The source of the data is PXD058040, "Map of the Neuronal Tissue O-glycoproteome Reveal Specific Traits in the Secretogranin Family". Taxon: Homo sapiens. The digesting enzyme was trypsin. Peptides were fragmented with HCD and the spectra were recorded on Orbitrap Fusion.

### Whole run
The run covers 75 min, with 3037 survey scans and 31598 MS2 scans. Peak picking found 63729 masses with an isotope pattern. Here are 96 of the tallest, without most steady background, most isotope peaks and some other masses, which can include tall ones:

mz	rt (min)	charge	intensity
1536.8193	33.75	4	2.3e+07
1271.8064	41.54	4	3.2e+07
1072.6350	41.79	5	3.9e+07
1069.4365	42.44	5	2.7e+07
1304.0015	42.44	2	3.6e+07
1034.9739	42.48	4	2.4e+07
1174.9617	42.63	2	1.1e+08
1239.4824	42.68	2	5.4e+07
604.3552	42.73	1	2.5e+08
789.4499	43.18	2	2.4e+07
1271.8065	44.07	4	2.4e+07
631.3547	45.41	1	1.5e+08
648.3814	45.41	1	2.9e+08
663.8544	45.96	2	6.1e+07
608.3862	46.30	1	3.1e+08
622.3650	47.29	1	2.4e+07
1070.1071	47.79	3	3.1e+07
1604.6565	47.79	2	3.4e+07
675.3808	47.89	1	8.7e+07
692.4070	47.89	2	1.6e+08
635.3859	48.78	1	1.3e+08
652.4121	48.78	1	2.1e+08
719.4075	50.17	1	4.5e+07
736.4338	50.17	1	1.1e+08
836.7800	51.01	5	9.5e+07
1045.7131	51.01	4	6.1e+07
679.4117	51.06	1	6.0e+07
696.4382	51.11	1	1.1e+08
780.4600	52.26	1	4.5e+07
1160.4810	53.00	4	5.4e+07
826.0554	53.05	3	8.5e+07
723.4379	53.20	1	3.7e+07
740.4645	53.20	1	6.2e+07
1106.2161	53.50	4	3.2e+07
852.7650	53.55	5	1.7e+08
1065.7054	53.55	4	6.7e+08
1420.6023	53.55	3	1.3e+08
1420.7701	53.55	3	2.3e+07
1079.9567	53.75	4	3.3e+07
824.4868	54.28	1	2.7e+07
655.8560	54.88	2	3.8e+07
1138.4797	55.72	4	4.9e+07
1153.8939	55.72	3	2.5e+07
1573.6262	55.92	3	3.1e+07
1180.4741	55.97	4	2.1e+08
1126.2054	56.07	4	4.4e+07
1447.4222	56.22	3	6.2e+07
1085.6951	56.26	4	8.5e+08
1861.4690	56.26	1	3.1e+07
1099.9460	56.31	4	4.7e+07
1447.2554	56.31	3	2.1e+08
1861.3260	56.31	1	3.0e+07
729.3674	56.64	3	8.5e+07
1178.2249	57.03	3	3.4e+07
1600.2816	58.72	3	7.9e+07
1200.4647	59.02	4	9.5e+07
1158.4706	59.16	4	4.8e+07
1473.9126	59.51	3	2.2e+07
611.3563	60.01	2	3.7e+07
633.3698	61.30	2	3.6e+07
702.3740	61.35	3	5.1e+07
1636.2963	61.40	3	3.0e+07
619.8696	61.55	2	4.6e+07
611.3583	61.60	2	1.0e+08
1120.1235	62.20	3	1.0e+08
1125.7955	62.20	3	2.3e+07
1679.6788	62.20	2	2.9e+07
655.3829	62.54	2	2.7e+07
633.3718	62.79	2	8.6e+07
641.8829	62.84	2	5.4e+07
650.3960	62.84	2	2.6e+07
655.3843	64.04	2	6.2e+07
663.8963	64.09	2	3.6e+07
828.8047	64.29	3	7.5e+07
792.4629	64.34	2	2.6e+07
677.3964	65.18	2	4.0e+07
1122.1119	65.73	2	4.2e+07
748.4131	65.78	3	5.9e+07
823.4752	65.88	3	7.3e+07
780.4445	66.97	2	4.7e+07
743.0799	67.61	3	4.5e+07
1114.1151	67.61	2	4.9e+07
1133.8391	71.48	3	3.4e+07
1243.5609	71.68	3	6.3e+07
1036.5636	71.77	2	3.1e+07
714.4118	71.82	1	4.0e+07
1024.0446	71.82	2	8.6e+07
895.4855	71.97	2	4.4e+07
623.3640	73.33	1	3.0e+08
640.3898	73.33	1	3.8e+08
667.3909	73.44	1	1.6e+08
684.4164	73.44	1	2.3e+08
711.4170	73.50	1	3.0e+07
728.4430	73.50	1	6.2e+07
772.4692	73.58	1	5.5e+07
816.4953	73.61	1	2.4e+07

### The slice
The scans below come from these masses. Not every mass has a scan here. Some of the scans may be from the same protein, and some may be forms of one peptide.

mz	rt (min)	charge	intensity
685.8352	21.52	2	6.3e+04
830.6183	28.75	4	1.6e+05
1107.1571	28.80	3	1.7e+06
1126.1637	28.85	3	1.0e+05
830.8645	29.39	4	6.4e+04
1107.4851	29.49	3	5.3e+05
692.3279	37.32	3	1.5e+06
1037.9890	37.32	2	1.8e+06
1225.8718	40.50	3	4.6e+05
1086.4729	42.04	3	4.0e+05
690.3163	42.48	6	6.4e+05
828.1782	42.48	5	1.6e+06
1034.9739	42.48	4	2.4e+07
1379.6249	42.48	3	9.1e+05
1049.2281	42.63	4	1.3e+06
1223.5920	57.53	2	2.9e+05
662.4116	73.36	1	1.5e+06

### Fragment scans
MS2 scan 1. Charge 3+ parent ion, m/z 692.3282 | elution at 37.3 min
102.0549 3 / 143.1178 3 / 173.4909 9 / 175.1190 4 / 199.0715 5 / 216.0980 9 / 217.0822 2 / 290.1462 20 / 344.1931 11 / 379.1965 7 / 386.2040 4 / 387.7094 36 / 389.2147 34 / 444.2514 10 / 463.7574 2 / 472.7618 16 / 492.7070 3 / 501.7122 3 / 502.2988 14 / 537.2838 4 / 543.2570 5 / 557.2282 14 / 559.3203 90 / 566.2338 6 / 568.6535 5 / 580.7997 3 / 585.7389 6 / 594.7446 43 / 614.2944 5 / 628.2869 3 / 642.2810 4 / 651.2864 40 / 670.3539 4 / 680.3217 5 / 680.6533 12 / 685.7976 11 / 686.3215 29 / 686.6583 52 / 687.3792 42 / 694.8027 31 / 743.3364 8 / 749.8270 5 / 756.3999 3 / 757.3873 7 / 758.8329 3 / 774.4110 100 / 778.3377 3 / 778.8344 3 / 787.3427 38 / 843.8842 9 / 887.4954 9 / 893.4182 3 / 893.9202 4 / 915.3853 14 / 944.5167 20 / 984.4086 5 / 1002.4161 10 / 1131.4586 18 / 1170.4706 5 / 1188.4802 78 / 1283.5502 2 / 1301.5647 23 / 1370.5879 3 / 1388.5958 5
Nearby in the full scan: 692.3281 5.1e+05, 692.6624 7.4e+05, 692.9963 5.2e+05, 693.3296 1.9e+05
Peptide call: YPGPQAEGDSEGLSQGLVDR, probability 0.85 / PYGPQAEGDSEGLSQGLVDR, probability 0.15
Two adjacent residues could be the other way round.
Protein: Chromogranin-A (CHGA, P10645)
Labelled peaks (top candidate): 774.4110: y7; 559.3203: y5; 1188.4802: b12; 686.6583: parent-NH3³⁺; 687.3792: y6; 387.7094: y7²⁺; 389.2147: y3; 686.3215: parent-H2O³⁺; 1301.5647: b13; 944.5167: y9; 290.1462: y2; 1131.4586: b11; 472.7618: y9²⁺; 915.3853: b9; 502.2988: y4; 344.1931: y6²⁺; 1002.4161: b10; 444.2514: y8²⁺; 887.4954: y8; 216.0980: internal-SQ; 743.3364: b7; 757.3873: y7-NH3; 379.1965: y7-NH3²⁺; 614.2944: b6; 199.0715: internal-SE-H2O; 984.4086: b10-H2O; 1388.5958: b14; 543.2570: b5; 1170.4706: b12-H2O; 537.2838: y10²⁺; 175.1190: y1; 670.3539: y6-NH3; 386.2040: internal-GLSQ; 102.0549: immonium E; 1370.5879: b14-H2O; 756.3999: y7-H2O; 580.7997: y11²⁺; 463.7574: y9-H2O²⁺; 217.0822: internal-SE; 1283.5502: b13-H2O

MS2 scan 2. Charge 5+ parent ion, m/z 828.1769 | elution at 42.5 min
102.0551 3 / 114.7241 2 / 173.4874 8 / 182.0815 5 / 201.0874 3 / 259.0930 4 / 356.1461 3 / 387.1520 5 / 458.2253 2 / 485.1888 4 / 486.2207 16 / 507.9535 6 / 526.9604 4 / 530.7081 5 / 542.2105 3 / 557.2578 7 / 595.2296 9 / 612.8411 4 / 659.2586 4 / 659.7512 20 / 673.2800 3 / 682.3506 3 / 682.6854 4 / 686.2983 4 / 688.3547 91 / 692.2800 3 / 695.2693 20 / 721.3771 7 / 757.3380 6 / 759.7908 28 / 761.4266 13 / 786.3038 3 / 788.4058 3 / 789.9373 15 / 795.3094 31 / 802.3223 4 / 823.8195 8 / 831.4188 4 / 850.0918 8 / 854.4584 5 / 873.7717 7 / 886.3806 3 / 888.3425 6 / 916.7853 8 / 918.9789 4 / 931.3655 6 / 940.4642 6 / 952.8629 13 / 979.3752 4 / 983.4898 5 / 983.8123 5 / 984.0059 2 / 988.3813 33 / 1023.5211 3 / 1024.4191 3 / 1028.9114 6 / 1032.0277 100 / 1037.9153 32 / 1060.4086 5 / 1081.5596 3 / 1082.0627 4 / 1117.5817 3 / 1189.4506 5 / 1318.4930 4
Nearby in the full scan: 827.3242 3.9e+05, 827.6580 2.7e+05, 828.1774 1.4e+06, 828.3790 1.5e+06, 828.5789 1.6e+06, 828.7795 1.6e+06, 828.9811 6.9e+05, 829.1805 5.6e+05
Peptide call: REEEEEEEEEAEAGEEAVPEEEGPTVVLNPHPSLGYK, probability 0.99
Protein: Chromogranin-A (CHGA, P10645)
Labelled peaks: 1032.0277: y19²⁺; 688.3547: y19³⁺; 988.3813: b17²⁺; 1037.9153: b18²⁺; 795.3094: b13²⁺; 759.7908: b12²⁺; 659.7512: b10²⁺; 695.2693: b11²⁺; 789.9373: y15²⁺; 952.8629: b16²⁺; 761.4266: y14²⁺; 595.2296: b9²⁺; 823.8195: b14²⁺; 916.7853: y26³⁺; 850.0918: y24³⁺; 721.3771: y20³⁺; 873.7717: y25³⁺; 507.9535: y14³⁺; 888.3425: b15²⁺; 1028.9114: b18-H2O²⁺; 940.4642: y27³⁺; 931.3655: b7; 1060.4086: b8; 854.4584: y16²⁺; 1189.4506: b9; 530.7081: b8²⁺; 387.1520: internal-EAGE; 1082.0627: y20²⁺ iso1; 979.3752: b17-H2O²⁺; 259.0930: internal-EE; 918.9789: y17²⁺; 1318.4930: b10; 485.1888: internal-PEEE; 612.8411: y11²⁺; 802.3223: b6; 526.9604: y15³⁺; 1023.5211: y19-NH3²⁺; 356.1461: internal-PEE; 786.3038: b13-H2O²⁺; 542.2105: internal-PEEEG; 673.2800: b5; 1081.5596: y20²⁺; 102.0551: immonium E; 201.0874: internal-EA

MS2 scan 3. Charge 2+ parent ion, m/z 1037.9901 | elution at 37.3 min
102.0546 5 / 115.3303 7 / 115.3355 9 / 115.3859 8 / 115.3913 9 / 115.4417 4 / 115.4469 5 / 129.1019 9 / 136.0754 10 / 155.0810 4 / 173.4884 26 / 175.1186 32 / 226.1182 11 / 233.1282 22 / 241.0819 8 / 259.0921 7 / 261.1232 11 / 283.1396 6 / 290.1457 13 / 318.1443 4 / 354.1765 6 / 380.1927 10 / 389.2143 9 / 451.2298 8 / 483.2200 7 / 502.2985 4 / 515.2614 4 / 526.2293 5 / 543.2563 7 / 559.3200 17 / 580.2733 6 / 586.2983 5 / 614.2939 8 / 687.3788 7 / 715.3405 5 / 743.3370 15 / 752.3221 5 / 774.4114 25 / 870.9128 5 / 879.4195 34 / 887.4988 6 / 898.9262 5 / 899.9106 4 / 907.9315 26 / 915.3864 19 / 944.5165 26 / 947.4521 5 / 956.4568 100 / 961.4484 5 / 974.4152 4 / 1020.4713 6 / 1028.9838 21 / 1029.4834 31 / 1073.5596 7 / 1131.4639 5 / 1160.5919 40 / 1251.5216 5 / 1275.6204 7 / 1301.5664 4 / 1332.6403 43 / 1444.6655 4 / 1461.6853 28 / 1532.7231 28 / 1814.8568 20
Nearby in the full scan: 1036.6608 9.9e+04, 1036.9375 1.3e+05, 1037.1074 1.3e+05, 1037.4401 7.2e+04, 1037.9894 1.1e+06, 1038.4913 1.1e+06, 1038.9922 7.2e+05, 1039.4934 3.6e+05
Same neutral mass as scan 1, in a different charge state and at about the same time. Recurring here: that scan's y2, y3, y4, y5, y6, y7, y8 and y9.
Peptide call: YPGPQAEGDSEGLSQGLVDR, probability 0.99
Protein: Chromogranin-A (CHGA, P10645)
Labelled peaks: 956.4568: y19²⁺; 1332.6403: y13; 1160.5919: y11; 879.4195: y17²⁺; 175.1186: y1; 1029.4834: parent-NH3²⁺; 1532.7231: y15; 1461.6853: y14; 944.5165: y9; 907.9315: y18²⁺; 774.4114: y7; 233.1282: a2; 1028.9838: parent-H2O²⁺; 1814.8568: y18; 915.3864: b9; 559.3200: y5; 743.3370: b7; 290.1457: y2; 226.1182: internal-PQ; 261.1232: b2; 136.0754: immonium Y; 380.1927: internal-PGPQ; 389.2143: y3; 614.2939: b6; 451.2298: internal-PGPQA; 687.3788: y6; 1275.6204: y12; 1073.5596: y10; 483.2200: internal-PQAEG; 543.2563: b5; 887.4988: y8; 354.1765: internal-GPQA; 283.1396: internal-GPQ; 580.2733: internal-PGPQAE; 102.0546: immonium E; 947.4521: y19-H2O²⁺; 1131.4639: b11; 715.3405: a7; 898.9262: y18-H2O²⁺; 870.9128: y17-NH3²⁺; 586.2983: a6; 526.2293: b5-NH3; 1301.5664: b13; 318.1443: b3; 155.0810: internal-PG; 1444.6655: y14-NH3; 515.2614: a5; 502.2985: y4

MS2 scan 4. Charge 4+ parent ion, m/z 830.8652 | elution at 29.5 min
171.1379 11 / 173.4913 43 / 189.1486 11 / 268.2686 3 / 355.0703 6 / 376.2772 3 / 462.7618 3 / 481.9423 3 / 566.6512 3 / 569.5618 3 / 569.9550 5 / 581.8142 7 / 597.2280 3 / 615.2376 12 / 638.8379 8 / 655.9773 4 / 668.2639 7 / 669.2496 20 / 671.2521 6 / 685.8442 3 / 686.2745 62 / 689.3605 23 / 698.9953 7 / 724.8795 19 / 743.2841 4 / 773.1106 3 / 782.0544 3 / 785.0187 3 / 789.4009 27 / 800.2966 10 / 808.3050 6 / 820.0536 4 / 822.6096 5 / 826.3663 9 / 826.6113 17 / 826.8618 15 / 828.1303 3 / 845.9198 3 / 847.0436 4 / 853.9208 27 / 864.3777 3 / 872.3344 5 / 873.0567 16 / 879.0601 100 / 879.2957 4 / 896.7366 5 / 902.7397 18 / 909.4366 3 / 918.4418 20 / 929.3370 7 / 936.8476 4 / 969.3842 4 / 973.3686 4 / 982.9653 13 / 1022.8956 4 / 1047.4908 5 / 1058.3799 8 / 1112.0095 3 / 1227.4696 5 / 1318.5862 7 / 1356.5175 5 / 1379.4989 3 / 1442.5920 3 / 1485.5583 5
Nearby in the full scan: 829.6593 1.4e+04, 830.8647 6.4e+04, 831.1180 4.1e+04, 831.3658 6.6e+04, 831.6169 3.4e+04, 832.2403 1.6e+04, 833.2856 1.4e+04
Peptide call: AEGNN(deam)QAPGEEEEEEEEATNTHPPASLPSQK, probability 0.45 / AEGN(deam)NQAPGEEEEEEEEATNTHPPASLPSQK, probability 0.35 / anything else, probability 0.20
The doubt is over which residue is modified.
Protein: Chromogranin-A (CHGA, P10645)
Labelled peaks (top candidate): 879.0601: y24³⁺; 686.2745: b7; 789.4009: y15²⁺; 853.9208: y16²⁺; 689.3605: y13²⁺; 918.4418: y17²⁺; 669.2496: b7-NH3; 724.8795: y14²⁺; 902.7397: y25³⁺; 826.6113: parent-NH3⁴⁺; 826.8618: parent-NH3⁴⁺ iso1; 982.9653: y18²⁺; 615.2376: b6; 826.3663: parent-H2O⁴⁺; 638.8379: y12²⁺; 581.8142: y11²⁺; 668.2639: b7-H2O; 671.2521: internal-PGEEEE; 1356.5175: b13; 1047.4908: y19²⁺; 1485.5583: b14; 1227.4696: b12; 969.3842: b10; 909.4366: y17-H2O²⁺; 1112.0095: y20²⁺; 462.7618: y9²⁺; 597.2280: b6-H2O

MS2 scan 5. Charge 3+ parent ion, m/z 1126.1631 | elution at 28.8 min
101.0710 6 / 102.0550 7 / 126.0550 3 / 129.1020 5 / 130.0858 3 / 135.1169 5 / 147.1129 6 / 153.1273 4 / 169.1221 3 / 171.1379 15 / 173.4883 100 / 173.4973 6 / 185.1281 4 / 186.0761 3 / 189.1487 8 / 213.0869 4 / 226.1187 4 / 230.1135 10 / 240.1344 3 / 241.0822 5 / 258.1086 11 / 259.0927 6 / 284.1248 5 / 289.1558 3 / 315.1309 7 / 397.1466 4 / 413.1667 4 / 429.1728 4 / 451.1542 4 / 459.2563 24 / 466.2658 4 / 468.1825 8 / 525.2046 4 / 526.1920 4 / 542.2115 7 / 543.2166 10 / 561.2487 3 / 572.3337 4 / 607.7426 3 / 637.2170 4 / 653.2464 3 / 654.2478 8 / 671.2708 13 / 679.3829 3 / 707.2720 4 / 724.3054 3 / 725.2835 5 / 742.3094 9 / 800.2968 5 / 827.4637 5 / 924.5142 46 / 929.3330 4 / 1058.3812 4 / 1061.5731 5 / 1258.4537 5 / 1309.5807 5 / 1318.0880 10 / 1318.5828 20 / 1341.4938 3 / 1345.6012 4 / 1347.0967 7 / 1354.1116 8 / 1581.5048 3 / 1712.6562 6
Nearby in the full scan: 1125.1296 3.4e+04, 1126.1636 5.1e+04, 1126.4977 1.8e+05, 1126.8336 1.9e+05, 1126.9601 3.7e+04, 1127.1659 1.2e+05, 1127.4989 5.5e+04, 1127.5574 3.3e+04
Peptide call: (cam)-AEGNNQAPGEEEEEEEEATNTHPPASLPSQK, probability 0.35 / anything else, probability 0.65
Protein: Chromogranin-A (CHGA, P10645), if the peptide is right
Labelled peaks: 924.5142: y9; 459.2563: y4; 1318.5828: y24²⁺ iso1; 671.2708: b6; 258.1086: b2; 1318.0880: y24²⁺; 543.2166: b5; 230.1135: a2; 742.3094: b7; 654.2478: b6-NH3; 315.1309: b3; 102.0550: immonium E; 542.2115: internal-PGEEE; 147.1129: y1; 101.0710: a1; 1309.5807: y24-NH3²⁺; 284.1248: internal-PGE; 129.1020: y1-H2O; 725.2835: b7-NH3; 827.4637: y8; 1061.5731: y10; 429.1728: b4; 413.1667: internal-PGEE; 466.2658: internal-PPASL; 525.2046: b5-H2O; 526.1920: b5-NH3; 226.1187: internal-APG; 130.0858: y1-NH3; 724.3054: b7-H2O

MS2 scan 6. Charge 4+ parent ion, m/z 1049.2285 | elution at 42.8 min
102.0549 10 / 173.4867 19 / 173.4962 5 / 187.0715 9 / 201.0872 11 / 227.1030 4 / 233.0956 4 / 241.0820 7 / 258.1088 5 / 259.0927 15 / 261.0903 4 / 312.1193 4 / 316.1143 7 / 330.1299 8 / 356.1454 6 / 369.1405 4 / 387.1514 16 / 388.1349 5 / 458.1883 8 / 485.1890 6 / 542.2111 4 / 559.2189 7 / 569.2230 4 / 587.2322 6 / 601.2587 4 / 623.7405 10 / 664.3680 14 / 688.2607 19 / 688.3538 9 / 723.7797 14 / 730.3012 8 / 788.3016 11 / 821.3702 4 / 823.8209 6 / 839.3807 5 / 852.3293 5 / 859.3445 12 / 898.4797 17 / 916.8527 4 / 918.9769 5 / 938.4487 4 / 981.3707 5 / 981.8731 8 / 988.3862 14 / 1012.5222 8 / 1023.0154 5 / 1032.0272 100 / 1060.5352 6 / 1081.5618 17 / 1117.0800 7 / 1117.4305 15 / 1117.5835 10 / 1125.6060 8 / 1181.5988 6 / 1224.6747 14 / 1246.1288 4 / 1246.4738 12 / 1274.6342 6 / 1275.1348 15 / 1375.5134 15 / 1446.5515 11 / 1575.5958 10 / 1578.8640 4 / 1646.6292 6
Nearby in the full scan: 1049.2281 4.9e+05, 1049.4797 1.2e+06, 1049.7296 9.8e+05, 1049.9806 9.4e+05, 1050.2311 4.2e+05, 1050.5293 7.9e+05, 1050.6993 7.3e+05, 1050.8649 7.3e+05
Peptide call: RE(cam)EEEEEEEEAEAGEEAVPEEEGPTVVLNPHPSLGYK, probability 0.20 / REEE(cam)EEEEEEAEAGEEAVPEEEGPTVVLNPHPSLGYK, probability 0.20 / REE(cam)EEEEEEEAEAGEEAVPEEEGPTVVLNPHPSLGYK, probability 0.20 / (cam)-REEEEEEEEEAEAGEEAVPEEEGPTVVLNPHPSLGYK, probability 0.05 / anything else, probability 0.35
The doubt is over which residue is modified.
Protein: Chromogranin-A (CHGA, P10645), if the peptide is right
Labelled peaks (top candidate): 1032.0272: y19²⁺; 688.2607: b10²⁺; 1081.5618: y20²⁺; 898.4797: y8; 387.1514: internal-EAGE; 1375.5134: b10; 259.0927: internal-EE; 1117.4305: b8; 1275.1348: y24²⁺ iso1; 723.7797: b11²⁺; 664.3680: y6; 988.3862: b7; 1224.6747: y11; 1246.4738: b9; 859.3445: b6; 1446.5515: b11; 788.3016: b12²⁺; 201.0872: internal-EA; 1117.5835: y21²⁺ iso1; 1575.5958: b12; 102.0549: immonium E; 623.7405: b9²⁺; 688.3538: y19³⁺; 187.0715: internal-GE; 1125.6060: y10; 1012.5222: y9; 730.3012: b5; 330.1299: internal-EEA; 981.8731: b16²⁺ iso1; 316.1143: internal-E(cam)E; 241.0820: internal-EE-H2O; 1117.0800: y21²⁺; 559.2189: b8²⁺; 1274.6342: y24²⁺; 485.1890: internal-PEEE; 1181.5988: y22²⁺; 1646.6292: b13; 823.8209: b13²⁺; 356.1454: internal-PEE; 918.9769: y17²⁺; 981.3707: b16²⁺; 388.1349: internal-EEE; 1023.0154: y19-H2O²⁺; 258.1088: internal-EAG; 852.3293: b14²⁺; 601.2587: b4; 1578.8640: y15; 227.1030: internal-PE; 916.8527: b15²⁺; 312.1193: internal-EEA-H2O; 1246.1288: y23²⁺; 542.2111: internal-PEEEG

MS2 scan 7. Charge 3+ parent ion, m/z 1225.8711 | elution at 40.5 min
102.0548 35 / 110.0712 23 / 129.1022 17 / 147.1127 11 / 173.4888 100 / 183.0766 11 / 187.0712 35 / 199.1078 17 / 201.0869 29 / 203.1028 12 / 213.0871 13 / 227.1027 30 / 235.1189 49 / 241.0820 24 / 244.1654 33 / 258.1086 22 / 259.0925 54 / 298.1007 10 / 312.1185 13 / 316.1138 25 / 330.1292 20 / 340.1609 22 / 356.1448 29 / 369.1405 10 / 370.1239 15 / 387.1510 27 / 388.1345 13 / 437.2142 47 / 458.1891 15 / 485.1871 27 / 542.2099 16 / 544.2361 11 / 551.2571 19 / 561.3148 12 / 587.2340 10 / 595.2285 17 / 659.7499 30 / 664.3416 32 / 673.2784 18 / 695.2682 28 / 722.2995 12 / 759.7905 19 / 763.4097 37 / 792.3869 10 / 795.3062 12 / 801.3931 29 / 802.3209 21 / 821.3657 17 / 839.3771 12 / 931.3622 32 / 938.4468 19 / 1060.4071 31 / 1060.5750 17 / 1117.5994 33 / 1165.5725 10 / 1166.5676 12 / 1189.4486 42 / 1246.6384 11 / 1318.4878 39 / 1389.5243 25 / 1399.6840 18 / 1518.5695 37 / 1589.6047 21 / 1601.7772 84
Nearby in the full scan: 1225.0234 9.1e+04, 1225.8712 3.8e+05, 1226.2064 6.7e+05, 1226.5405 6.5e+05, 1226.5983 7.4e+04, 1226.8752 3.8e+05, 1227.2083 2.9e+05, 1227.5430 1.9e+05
Compared with scan 2, the neutral mass is about 461.26 Da lighter. Recurring here: that scan's b8, b9, b9²⁺, b10, b10²⁺, b11²⁺, b12²⁺ and b13²⁺. Moved by the same mass, divided by the ion's charge: scan 2's y19²⁺ to 801.3931 (y15²⁺ here).
Peptide call: REEEEEEEEEAEAGEEAVPEEEGPTVVLNPHPS, probability 0.99
Protein: Chromogranin-A (CHGA, P10645)
Labelled peaks: 1601.7772: y15; 259.0925: internal-EE; 235.1189: internal-PH; 437.2142: y4; 1189.4486: b9; 1318.4878: b10; 1518.5695: b12; 763.4097: y7; 102.0548: immonium E; 187.0712: internal-GE; 1117.5994: y11; 664.3416: y6; 931.3622: b7; 1060.4071: b8; 659.7499: b10²⁺; 227.1027: internal-PE; 356.1448: internal-PEE; 201.0869: internal-EA; 801.3931: y15²⁺; 695.2682: b11²⁺; 387.1510: internal-EAGE; 485.1871: internal-PEEE; 1389.5243: b11; 316.1138: internal-GEE; 241.0820: internal-EE-H2O; 110.0712: immonium H; 258.1086: internal-EAG; 340.1609: y3; 802.3209: b6; 1589.6047: b13; 330.1292: internal-EEA; 759.7905: b12²⁺; 551.2571: y5; 673.2784: b5; 199.1078: internal-PT; 1060.5750: y10; 595.2285: b9²⁺; 542.2099: internal-PEEEG; 370.1239: internal-EEE-H2O; 388.1345: internal-EEE; 312.1185: internal-EEA-H2O; 203.1028: y2; 795.3062: b13²⁺; 544.2361: b4; 1246.6384: y12; 183.0766: internal-EA-H2O; 298.1007: internal-GEE-H2O; 792.3869: y15-H2O²⁺

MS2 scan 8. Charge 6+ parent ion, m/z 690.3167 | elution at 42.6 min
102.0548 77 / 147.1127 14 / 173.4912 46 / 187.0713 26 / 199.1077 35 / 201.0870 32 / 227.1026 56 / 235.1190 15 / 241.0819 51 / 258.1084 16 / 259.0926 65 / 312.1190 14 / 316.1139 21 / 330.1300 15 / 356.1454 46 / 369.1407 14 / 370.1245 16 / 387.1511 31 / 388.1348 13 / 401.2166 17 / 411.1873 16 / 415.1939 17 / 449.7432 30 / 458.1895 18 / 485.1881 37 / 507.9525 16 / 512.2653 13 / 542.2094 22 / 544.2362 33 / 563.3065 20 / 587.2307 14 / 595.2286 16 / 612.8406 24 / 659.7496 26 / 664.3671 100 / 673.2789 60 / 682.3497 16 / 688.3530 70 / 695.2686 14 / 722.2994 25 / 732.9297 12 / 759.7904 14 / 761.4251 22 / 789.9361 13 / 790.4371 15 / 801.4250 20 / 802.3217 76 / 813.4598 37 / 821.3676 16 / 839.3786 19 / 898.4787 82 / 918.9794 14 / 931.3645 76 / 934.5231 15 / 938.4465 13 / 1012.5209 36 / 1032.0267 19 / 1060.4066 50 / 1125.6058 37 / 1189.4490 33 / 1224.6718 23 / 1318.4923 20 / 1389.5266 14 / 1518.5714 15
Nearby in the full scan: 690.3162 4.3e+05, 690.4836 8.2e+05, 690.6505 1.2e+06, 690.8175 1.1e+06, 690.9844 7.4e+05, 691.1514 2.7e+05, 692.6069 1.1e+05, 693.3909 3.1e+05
The same neutral mass as scan 2, at another charge and at about the same time. Recurring here: scan 2's b12²⁺, y11²⁺, y14²⁺, y14³⁺, y15²⁺, y17²⁺, y19²⁺ and y19³⁺.
Peptide call: REEEEEEEEEAEAGEEAVPEEEGPTVVLNPHPSLGYK, probability 0.99
Protein: Chromogranin-A (CHGA, P10645)
Labelled peaks: 664.3671: y6; 898.4787: y8; 102.0548: immonium E; 802.3217: b6; 931.3645: b7; 688.3530: y19³⁺; 259.0926: internal-EE; 673.2789: b5; 227.1026: internal-PE; 241.0819: internal-EE-H2O; 1060.4066: b8; 356.1454: internal-PEE; 485.1881: internal-PEEE; 1125.6058: y10; 1012.5209: y9; 199.1077: internal-PT; 1189.4490: b9; 544.2362: b4; 201.0870: internal-EA; 387.1511: internal-EAGE; 449.7432: y8²⁺; 659.7496: b10²⁺; 187.0713: internal-GE; 612.8406: y11²⁺; 1224.6718: y11; 542.2094: internal-PEEEG; 761.4251: y14²⁺; 316.1139: internal-GEE; 1318.4923: b10; 801.4250: y7; 563.3065: y10²⁺; 1032.0267: y19²⁺; 415.1939: b3; 401.2166: y7²⁺; 507.9525: y14³⁺; 258.1084: internal-EAG; 370.1245: internal-EEE-H2O; 595.2286: b9²⁺; 330.1300: internal-EEA; 235.1190: internal-PH; 1518.5714: b12; 790.4371: y15²⁺ iso1; 695.2686: b11²⁺; 918.9794: y17²⁺; 147.1127: y1; 312.1190: internal-EEA-H2O; 759.7904: b12²⁺; 1389.5266: b11; 388.1348: internal-EEE; 789.9361: y15²⁺

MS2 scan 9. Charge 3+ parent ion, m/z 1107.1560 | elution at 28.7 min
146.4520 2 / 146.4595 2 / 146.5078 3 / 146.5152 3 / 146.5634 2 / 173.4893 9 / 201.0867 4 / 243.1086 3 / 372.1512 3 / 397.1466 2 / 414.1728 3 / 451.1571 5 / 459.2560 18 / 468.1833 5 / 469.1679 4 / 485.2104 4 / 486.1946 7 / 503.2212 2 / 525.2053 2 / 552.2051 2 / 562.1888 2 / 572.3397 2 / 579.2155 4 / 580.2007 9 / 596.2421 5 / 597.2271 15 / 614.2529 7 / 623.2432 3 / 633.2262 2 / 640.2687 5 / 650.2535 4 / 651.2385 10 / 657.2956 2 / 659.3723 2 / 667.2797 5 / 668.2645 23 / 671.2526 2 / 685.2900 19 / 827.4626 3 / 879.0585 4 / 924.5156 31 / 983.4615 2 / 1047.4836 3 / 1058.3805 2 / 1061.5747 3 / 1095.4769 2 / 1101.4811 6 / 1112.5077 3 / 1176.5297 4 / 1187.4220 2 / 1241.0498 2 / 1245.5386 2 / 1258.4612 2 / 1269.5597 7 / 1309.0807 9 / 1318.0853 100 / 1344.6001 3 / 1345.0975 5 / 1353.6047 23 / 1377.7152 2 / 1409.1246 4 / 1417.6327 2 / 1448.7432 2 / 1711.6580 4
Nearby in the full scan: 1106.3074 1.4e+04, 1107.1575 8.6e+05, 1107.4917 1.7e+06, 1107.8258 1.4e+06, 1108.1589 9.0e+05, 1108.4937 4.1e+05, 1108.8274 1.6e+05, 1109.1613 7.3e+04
Peptide call: AEGNNQAPGEEEEEEEEATNTHPPASLPSQK, probability 0.99
Protein: Chromogranin-A (CHGA, P10645)
Labelled peaks: 1318.0853: y24²⁺; 924.5156: y9; 1353.6047: y25²⁺; 668.2645: b7-NH3; 685.2900: b7; 459.2560: y4; 597.2271: b6-NH3; 1309.0807: y24-H2O²⁺; 614.2529: b6; 486.1946: b5; 1269.5597: y23²⁺; 1101.4811: parent-NH3³⁺; 468.1833: b5-H2O; 667.2797: b7-H2O; 596.2421: b6-H2O; 1345.0975: y25-NH3²⁺; 1409.1246: y26-NH3²⁺; 469.1679: b5-NH3; 1176.5297: y21²⁺; 201.0867: b2; 372.1512: b4; 1061.5747: y10; 827.4626: y8; 414.1728: internal-GNNQ; 1047.4836: y19²⁺; 243.1086: internal-NQ; 1344.6001: y25-H2O²⁺; 1377.7152: y13; 671.2526: internal-PGEEEE; 659.3723: y6; 1417.6327: y26²⁺; 657.2956: a7; 572.3397: y5; 1241.0498: y22²⁺; 1448.7432: y14

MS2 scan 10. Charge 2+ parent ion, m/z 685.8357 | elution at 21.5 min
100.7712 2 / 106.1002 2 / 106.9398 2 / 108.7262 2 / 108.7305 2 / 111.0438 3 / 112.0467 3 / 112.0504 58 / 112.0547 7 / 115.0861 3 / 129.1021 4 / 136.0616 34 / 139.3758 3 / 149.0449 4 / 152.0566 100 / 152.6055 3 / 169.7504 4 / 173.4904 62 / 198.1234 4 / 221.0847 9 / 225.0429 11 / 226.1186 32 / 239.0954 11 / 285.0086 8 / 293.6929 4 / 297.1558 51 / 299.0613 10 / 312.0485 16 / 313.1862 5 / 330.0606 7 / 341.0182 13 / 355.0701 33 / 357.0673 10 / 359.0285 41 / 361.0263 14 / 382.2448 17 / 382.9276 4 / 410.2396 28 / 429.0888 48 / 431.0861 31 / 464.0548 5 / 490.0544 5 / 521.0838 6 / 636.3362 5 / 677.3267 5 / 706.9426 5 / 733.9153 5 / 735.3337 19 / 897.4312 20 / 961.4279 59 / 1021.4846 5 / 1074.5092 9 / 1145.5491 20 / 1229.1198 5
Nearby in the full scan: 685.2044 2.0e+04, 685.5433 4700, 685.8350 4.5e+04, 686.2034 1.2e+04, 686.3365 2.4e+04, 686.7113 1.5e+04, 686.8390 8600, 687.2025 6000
Peptide call: PQALPEPM(ox)QESK, probability 0.70 / anything else, probability 0.30
Protein: Chromogranin-A (CHGA, P10645), if the peptide is right
Labelled peaks: 961.4279: y8; 297.1558: b3; 226.1186: b2; 410.2396: b4; 897.4312: y8-CH4SO; 1145.5491: y10; 735.3337: y6; 382.2448: a4; 1074.5092: y9; 677.3267: parent-NH3²⁺; 636.3362: b6; 313.1862: internal-QAL; 198.1234: a2; 129.1021: y1-H2O

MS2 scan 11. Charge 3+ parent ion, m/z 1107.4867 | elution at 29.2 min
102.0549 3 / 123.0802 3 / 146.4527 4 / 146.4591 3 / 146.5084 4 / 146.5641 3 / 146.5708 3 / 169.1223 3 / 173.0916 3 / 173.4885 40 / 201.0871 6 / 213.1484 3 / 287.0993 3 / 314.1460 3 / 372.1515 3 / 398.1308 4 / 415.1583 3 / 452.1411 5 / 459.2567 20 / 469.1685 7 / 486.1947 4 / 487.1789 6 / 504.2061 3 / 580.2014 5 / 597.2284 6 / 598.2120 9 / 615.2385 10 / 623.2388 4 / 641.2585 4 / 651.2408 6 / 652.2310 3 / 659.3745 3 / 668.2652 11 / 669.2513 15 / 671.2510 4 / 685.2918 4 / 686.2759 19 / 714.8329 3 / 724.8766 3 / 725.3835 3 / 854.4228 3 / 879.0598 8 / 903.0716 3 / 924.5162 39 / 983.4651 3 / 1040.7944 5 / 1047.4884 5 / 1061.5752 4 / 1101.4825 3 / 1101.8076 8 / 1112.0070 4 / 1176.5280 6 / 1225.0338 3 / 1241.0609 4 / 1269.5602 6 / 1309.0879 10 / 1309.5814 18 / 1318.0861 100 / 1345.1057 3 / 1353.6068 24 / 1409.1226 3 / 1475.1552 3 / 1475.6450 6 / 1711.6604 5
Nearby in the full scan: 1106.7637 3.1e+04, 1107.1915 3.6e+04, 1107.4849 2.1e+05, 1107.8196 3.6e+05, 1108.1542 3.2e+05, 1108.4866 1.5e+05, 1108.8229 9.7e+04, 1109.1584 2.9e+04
Against scan 9, this peptide measures about 0.99 Da heavier. Recurring here: that scan's y9, y10, y19²⁺, y21²⁺, y22²⁺, y23²⁺, y24²⁺ and y25²⁺. Shifted by that mass: that scan's b5 to 487.1789, b6 to 615.2385, b7 to 686.2759.
Peptide call: AEGNN(deam)QAPGEEEEEEEEATNTHPPASLPSQK, probability 0.85 / AEGNNQ(deam)APGEEEEEEEEATNTHPPASLPSQK, probability 0.15
The doubt is over which residue is modified.
Protein: Chromogranin-A (CHGA, P10645)
Labelled peaks (top candidate): 1318.0861: y24²⁺; 924.5162: y9; 1353.6068: y25²⁺; 459.2567: y4; 686.2759: b7; 1309.5814: y24-NH3²⁺; 669.2513: b7-NH3; 668.2652: b7-H2O; 615.2385: b6; 1309.0879: y24-H2O²⁺; 598.2120: b6-NH3; 1101.8076: parent-NH3³⁺; 469.1685: b5-H2O; 1176.5280: y21²⁺; 487.1789: b5; 1475.6450: y27²⁺ iso1; 1269.5602: y23²⁺; 597.2284: b6-H2O; 201.0871: b2; 1047.4884: y19²⁺; 1040.7944: y29³⁺; 1112.0070: y20²⁺; 1061.5752: y10; 1241.0609: y22²⁺; 671.2510: internal-PGEEEE; 725.3835: y14²⁺ iso1; 287.0993: internal-GNN(deam); 1409.1226: y26-NH3²⁺; 724.8766: y14²⁺; 102.0549: immonium E; 372.1515: b4; 1101.4825: parent-H2O³⁺; 415.1583: internal-GNN(deam)Q; 173.0916: a2; 1475.1552: y27²⁺; 659.3745: y6

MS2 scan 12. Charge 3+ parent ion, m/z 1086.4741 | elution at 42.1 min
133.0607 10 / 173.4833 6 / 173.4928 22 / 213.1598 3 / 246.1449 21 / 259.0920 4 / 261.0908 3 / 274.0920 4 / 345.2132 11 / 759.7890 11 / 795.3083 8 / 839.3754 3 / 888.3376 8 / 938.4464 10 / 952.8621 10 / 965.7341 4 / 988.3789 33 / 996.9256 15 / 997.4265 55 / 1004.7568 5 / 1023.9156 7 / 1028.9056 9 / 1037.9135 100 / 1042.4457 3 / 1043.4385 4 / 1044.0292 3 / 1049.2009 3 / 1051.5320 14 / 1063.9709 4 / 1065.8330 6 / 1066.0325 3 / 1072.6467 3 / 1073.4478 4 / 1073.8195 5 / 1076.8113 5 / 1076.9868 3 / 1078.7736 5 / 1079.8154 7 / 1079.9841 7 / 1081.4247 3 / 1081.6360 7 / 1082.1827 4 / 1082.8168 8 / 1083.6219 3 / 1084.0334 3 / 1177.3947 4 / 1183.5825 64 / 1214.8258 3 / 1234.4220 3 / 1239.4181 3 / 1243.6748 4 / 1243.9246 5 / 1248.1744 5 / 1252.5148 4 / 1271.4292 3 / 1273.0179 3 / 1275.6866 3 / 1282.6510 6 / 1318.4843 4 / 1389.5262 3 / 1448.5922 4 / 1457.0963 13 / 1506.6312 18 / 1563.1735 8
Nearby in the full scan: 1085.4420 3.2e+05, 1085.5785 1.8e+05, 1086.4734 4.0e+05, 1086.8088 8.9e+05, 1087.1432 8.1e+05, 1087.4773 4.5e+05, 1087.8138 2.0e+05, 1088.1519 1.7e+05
Compared with scan 7, this peptide measures about 418.19 Da lighter. Recurring here: scan 7's b10, b11, b12²⁺ and b13²⁺. Shifted by that mass: that scan's y5 to 133.0607 (y1 here), y6 to 246.1449 (y2 here), y7 to 345.2132 (y3 here), y15 to 1183.5825 (y11 here).
Peptide call: REEEEEEEEEAEAGEEAVPEEEGPTVVLN, probability 0.90
Protein: Chromogranin-A (CHGA, P10645)
Labelled peaks: 1037.9135: b18²⁺; 1183.5825: y11; 988.3789: b17²⁺; 246.1449: y2; 1506.6312: b27²⁺; 1457.0963: b26²⁺; 345.2132: y3; 759.7890: b12²⁺; 952.8621: b16²⁺; 133.0607: y1; 1028.9056: b18-H2O²⁺; 795.3083: b13²⁺; 888.3376: b15²⁺; 1563.1735: b28²⁺; 1282.6510: y12; 1448.5922: b26-NH3²⁺; 1318.4843: b10; 259.0920: internal-EE; 1389.5262: b11; 213.1598: internal-VL

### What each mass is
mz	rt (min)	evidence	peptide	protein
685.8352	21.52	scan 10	PQALPEPM(ox)QESK (uncertain)	CHGA, if the peptide is right
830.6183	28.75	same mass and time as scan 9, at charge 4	AEGNNQAPGEEEEEEEEATNTHPPASLPSQK	CHGA
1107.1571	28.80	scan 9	AEGNNQAPGEEEEEEEEATNTHPPASLPSQK	CHGA
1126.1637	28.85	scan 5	(cam)-AEGNNQAPGEEEEEEEEATNTHPPASLPSQK (only a guess)	CHGA, if the peptide is right
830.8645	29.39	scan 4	AEGNN(deam)QAPGEEEEEEEEATNTHPPASLPSQK (site uncertain)	CHGA
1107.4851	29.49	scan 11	AEGNN(deam)QAPGEEEEEEEEATNTHPPASLPSQK (site uncertain)	CHGA
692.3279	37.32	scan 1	YPGPQAEGDSEGLSQGLVDR	CHGA
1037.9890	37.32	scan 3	YPGPQAEGDSEGLSQGLVDR	CHGA
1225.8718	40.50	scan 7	REEEEEEEEEAEAGEEAVPEEEGPTVVLNPHPS	CHGA
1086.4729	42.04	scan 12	REEEEEEEEEAEAGEEAVPEEEGPTVVLN	CHGA
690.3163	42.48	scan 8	REEEEEEEEEAEAGEEAVPEEEGPTVVLNPHPSLGYK	CHGA
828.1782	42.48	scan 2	REEEEEEEEEAEAGEEAVPEEEGPTVVLNPHPSLGYK	CHGA
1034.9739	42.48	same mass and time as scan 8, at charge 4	REEEEEEEEEAEAGEEAVPEEEGPTVVLNPHPSLGYK	CHGA
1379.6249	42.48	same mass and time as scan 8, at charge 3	REEEEEEEEEAEAGEEAVPEEEGPTVVLNPHPSLGYK	CHGA
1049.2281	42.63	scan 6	RE(cam)EEEEEEEEAEAGEEAVPEEEGPTVVLNPHPSLGYK (only a guess)	CHGA, if the peptide is right
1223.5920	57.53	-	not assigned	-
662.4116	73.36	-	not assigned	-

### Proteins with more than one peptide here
- Scans 1, 2, 3, 4, 7, 8, 9, 11 and 12: 5 peptides of Chromogranin-A (CHGA, P10645). These scans cover residues 163-213 and 227-263 of its 457 residues. Scans 5, 6 and 10 may belong here too.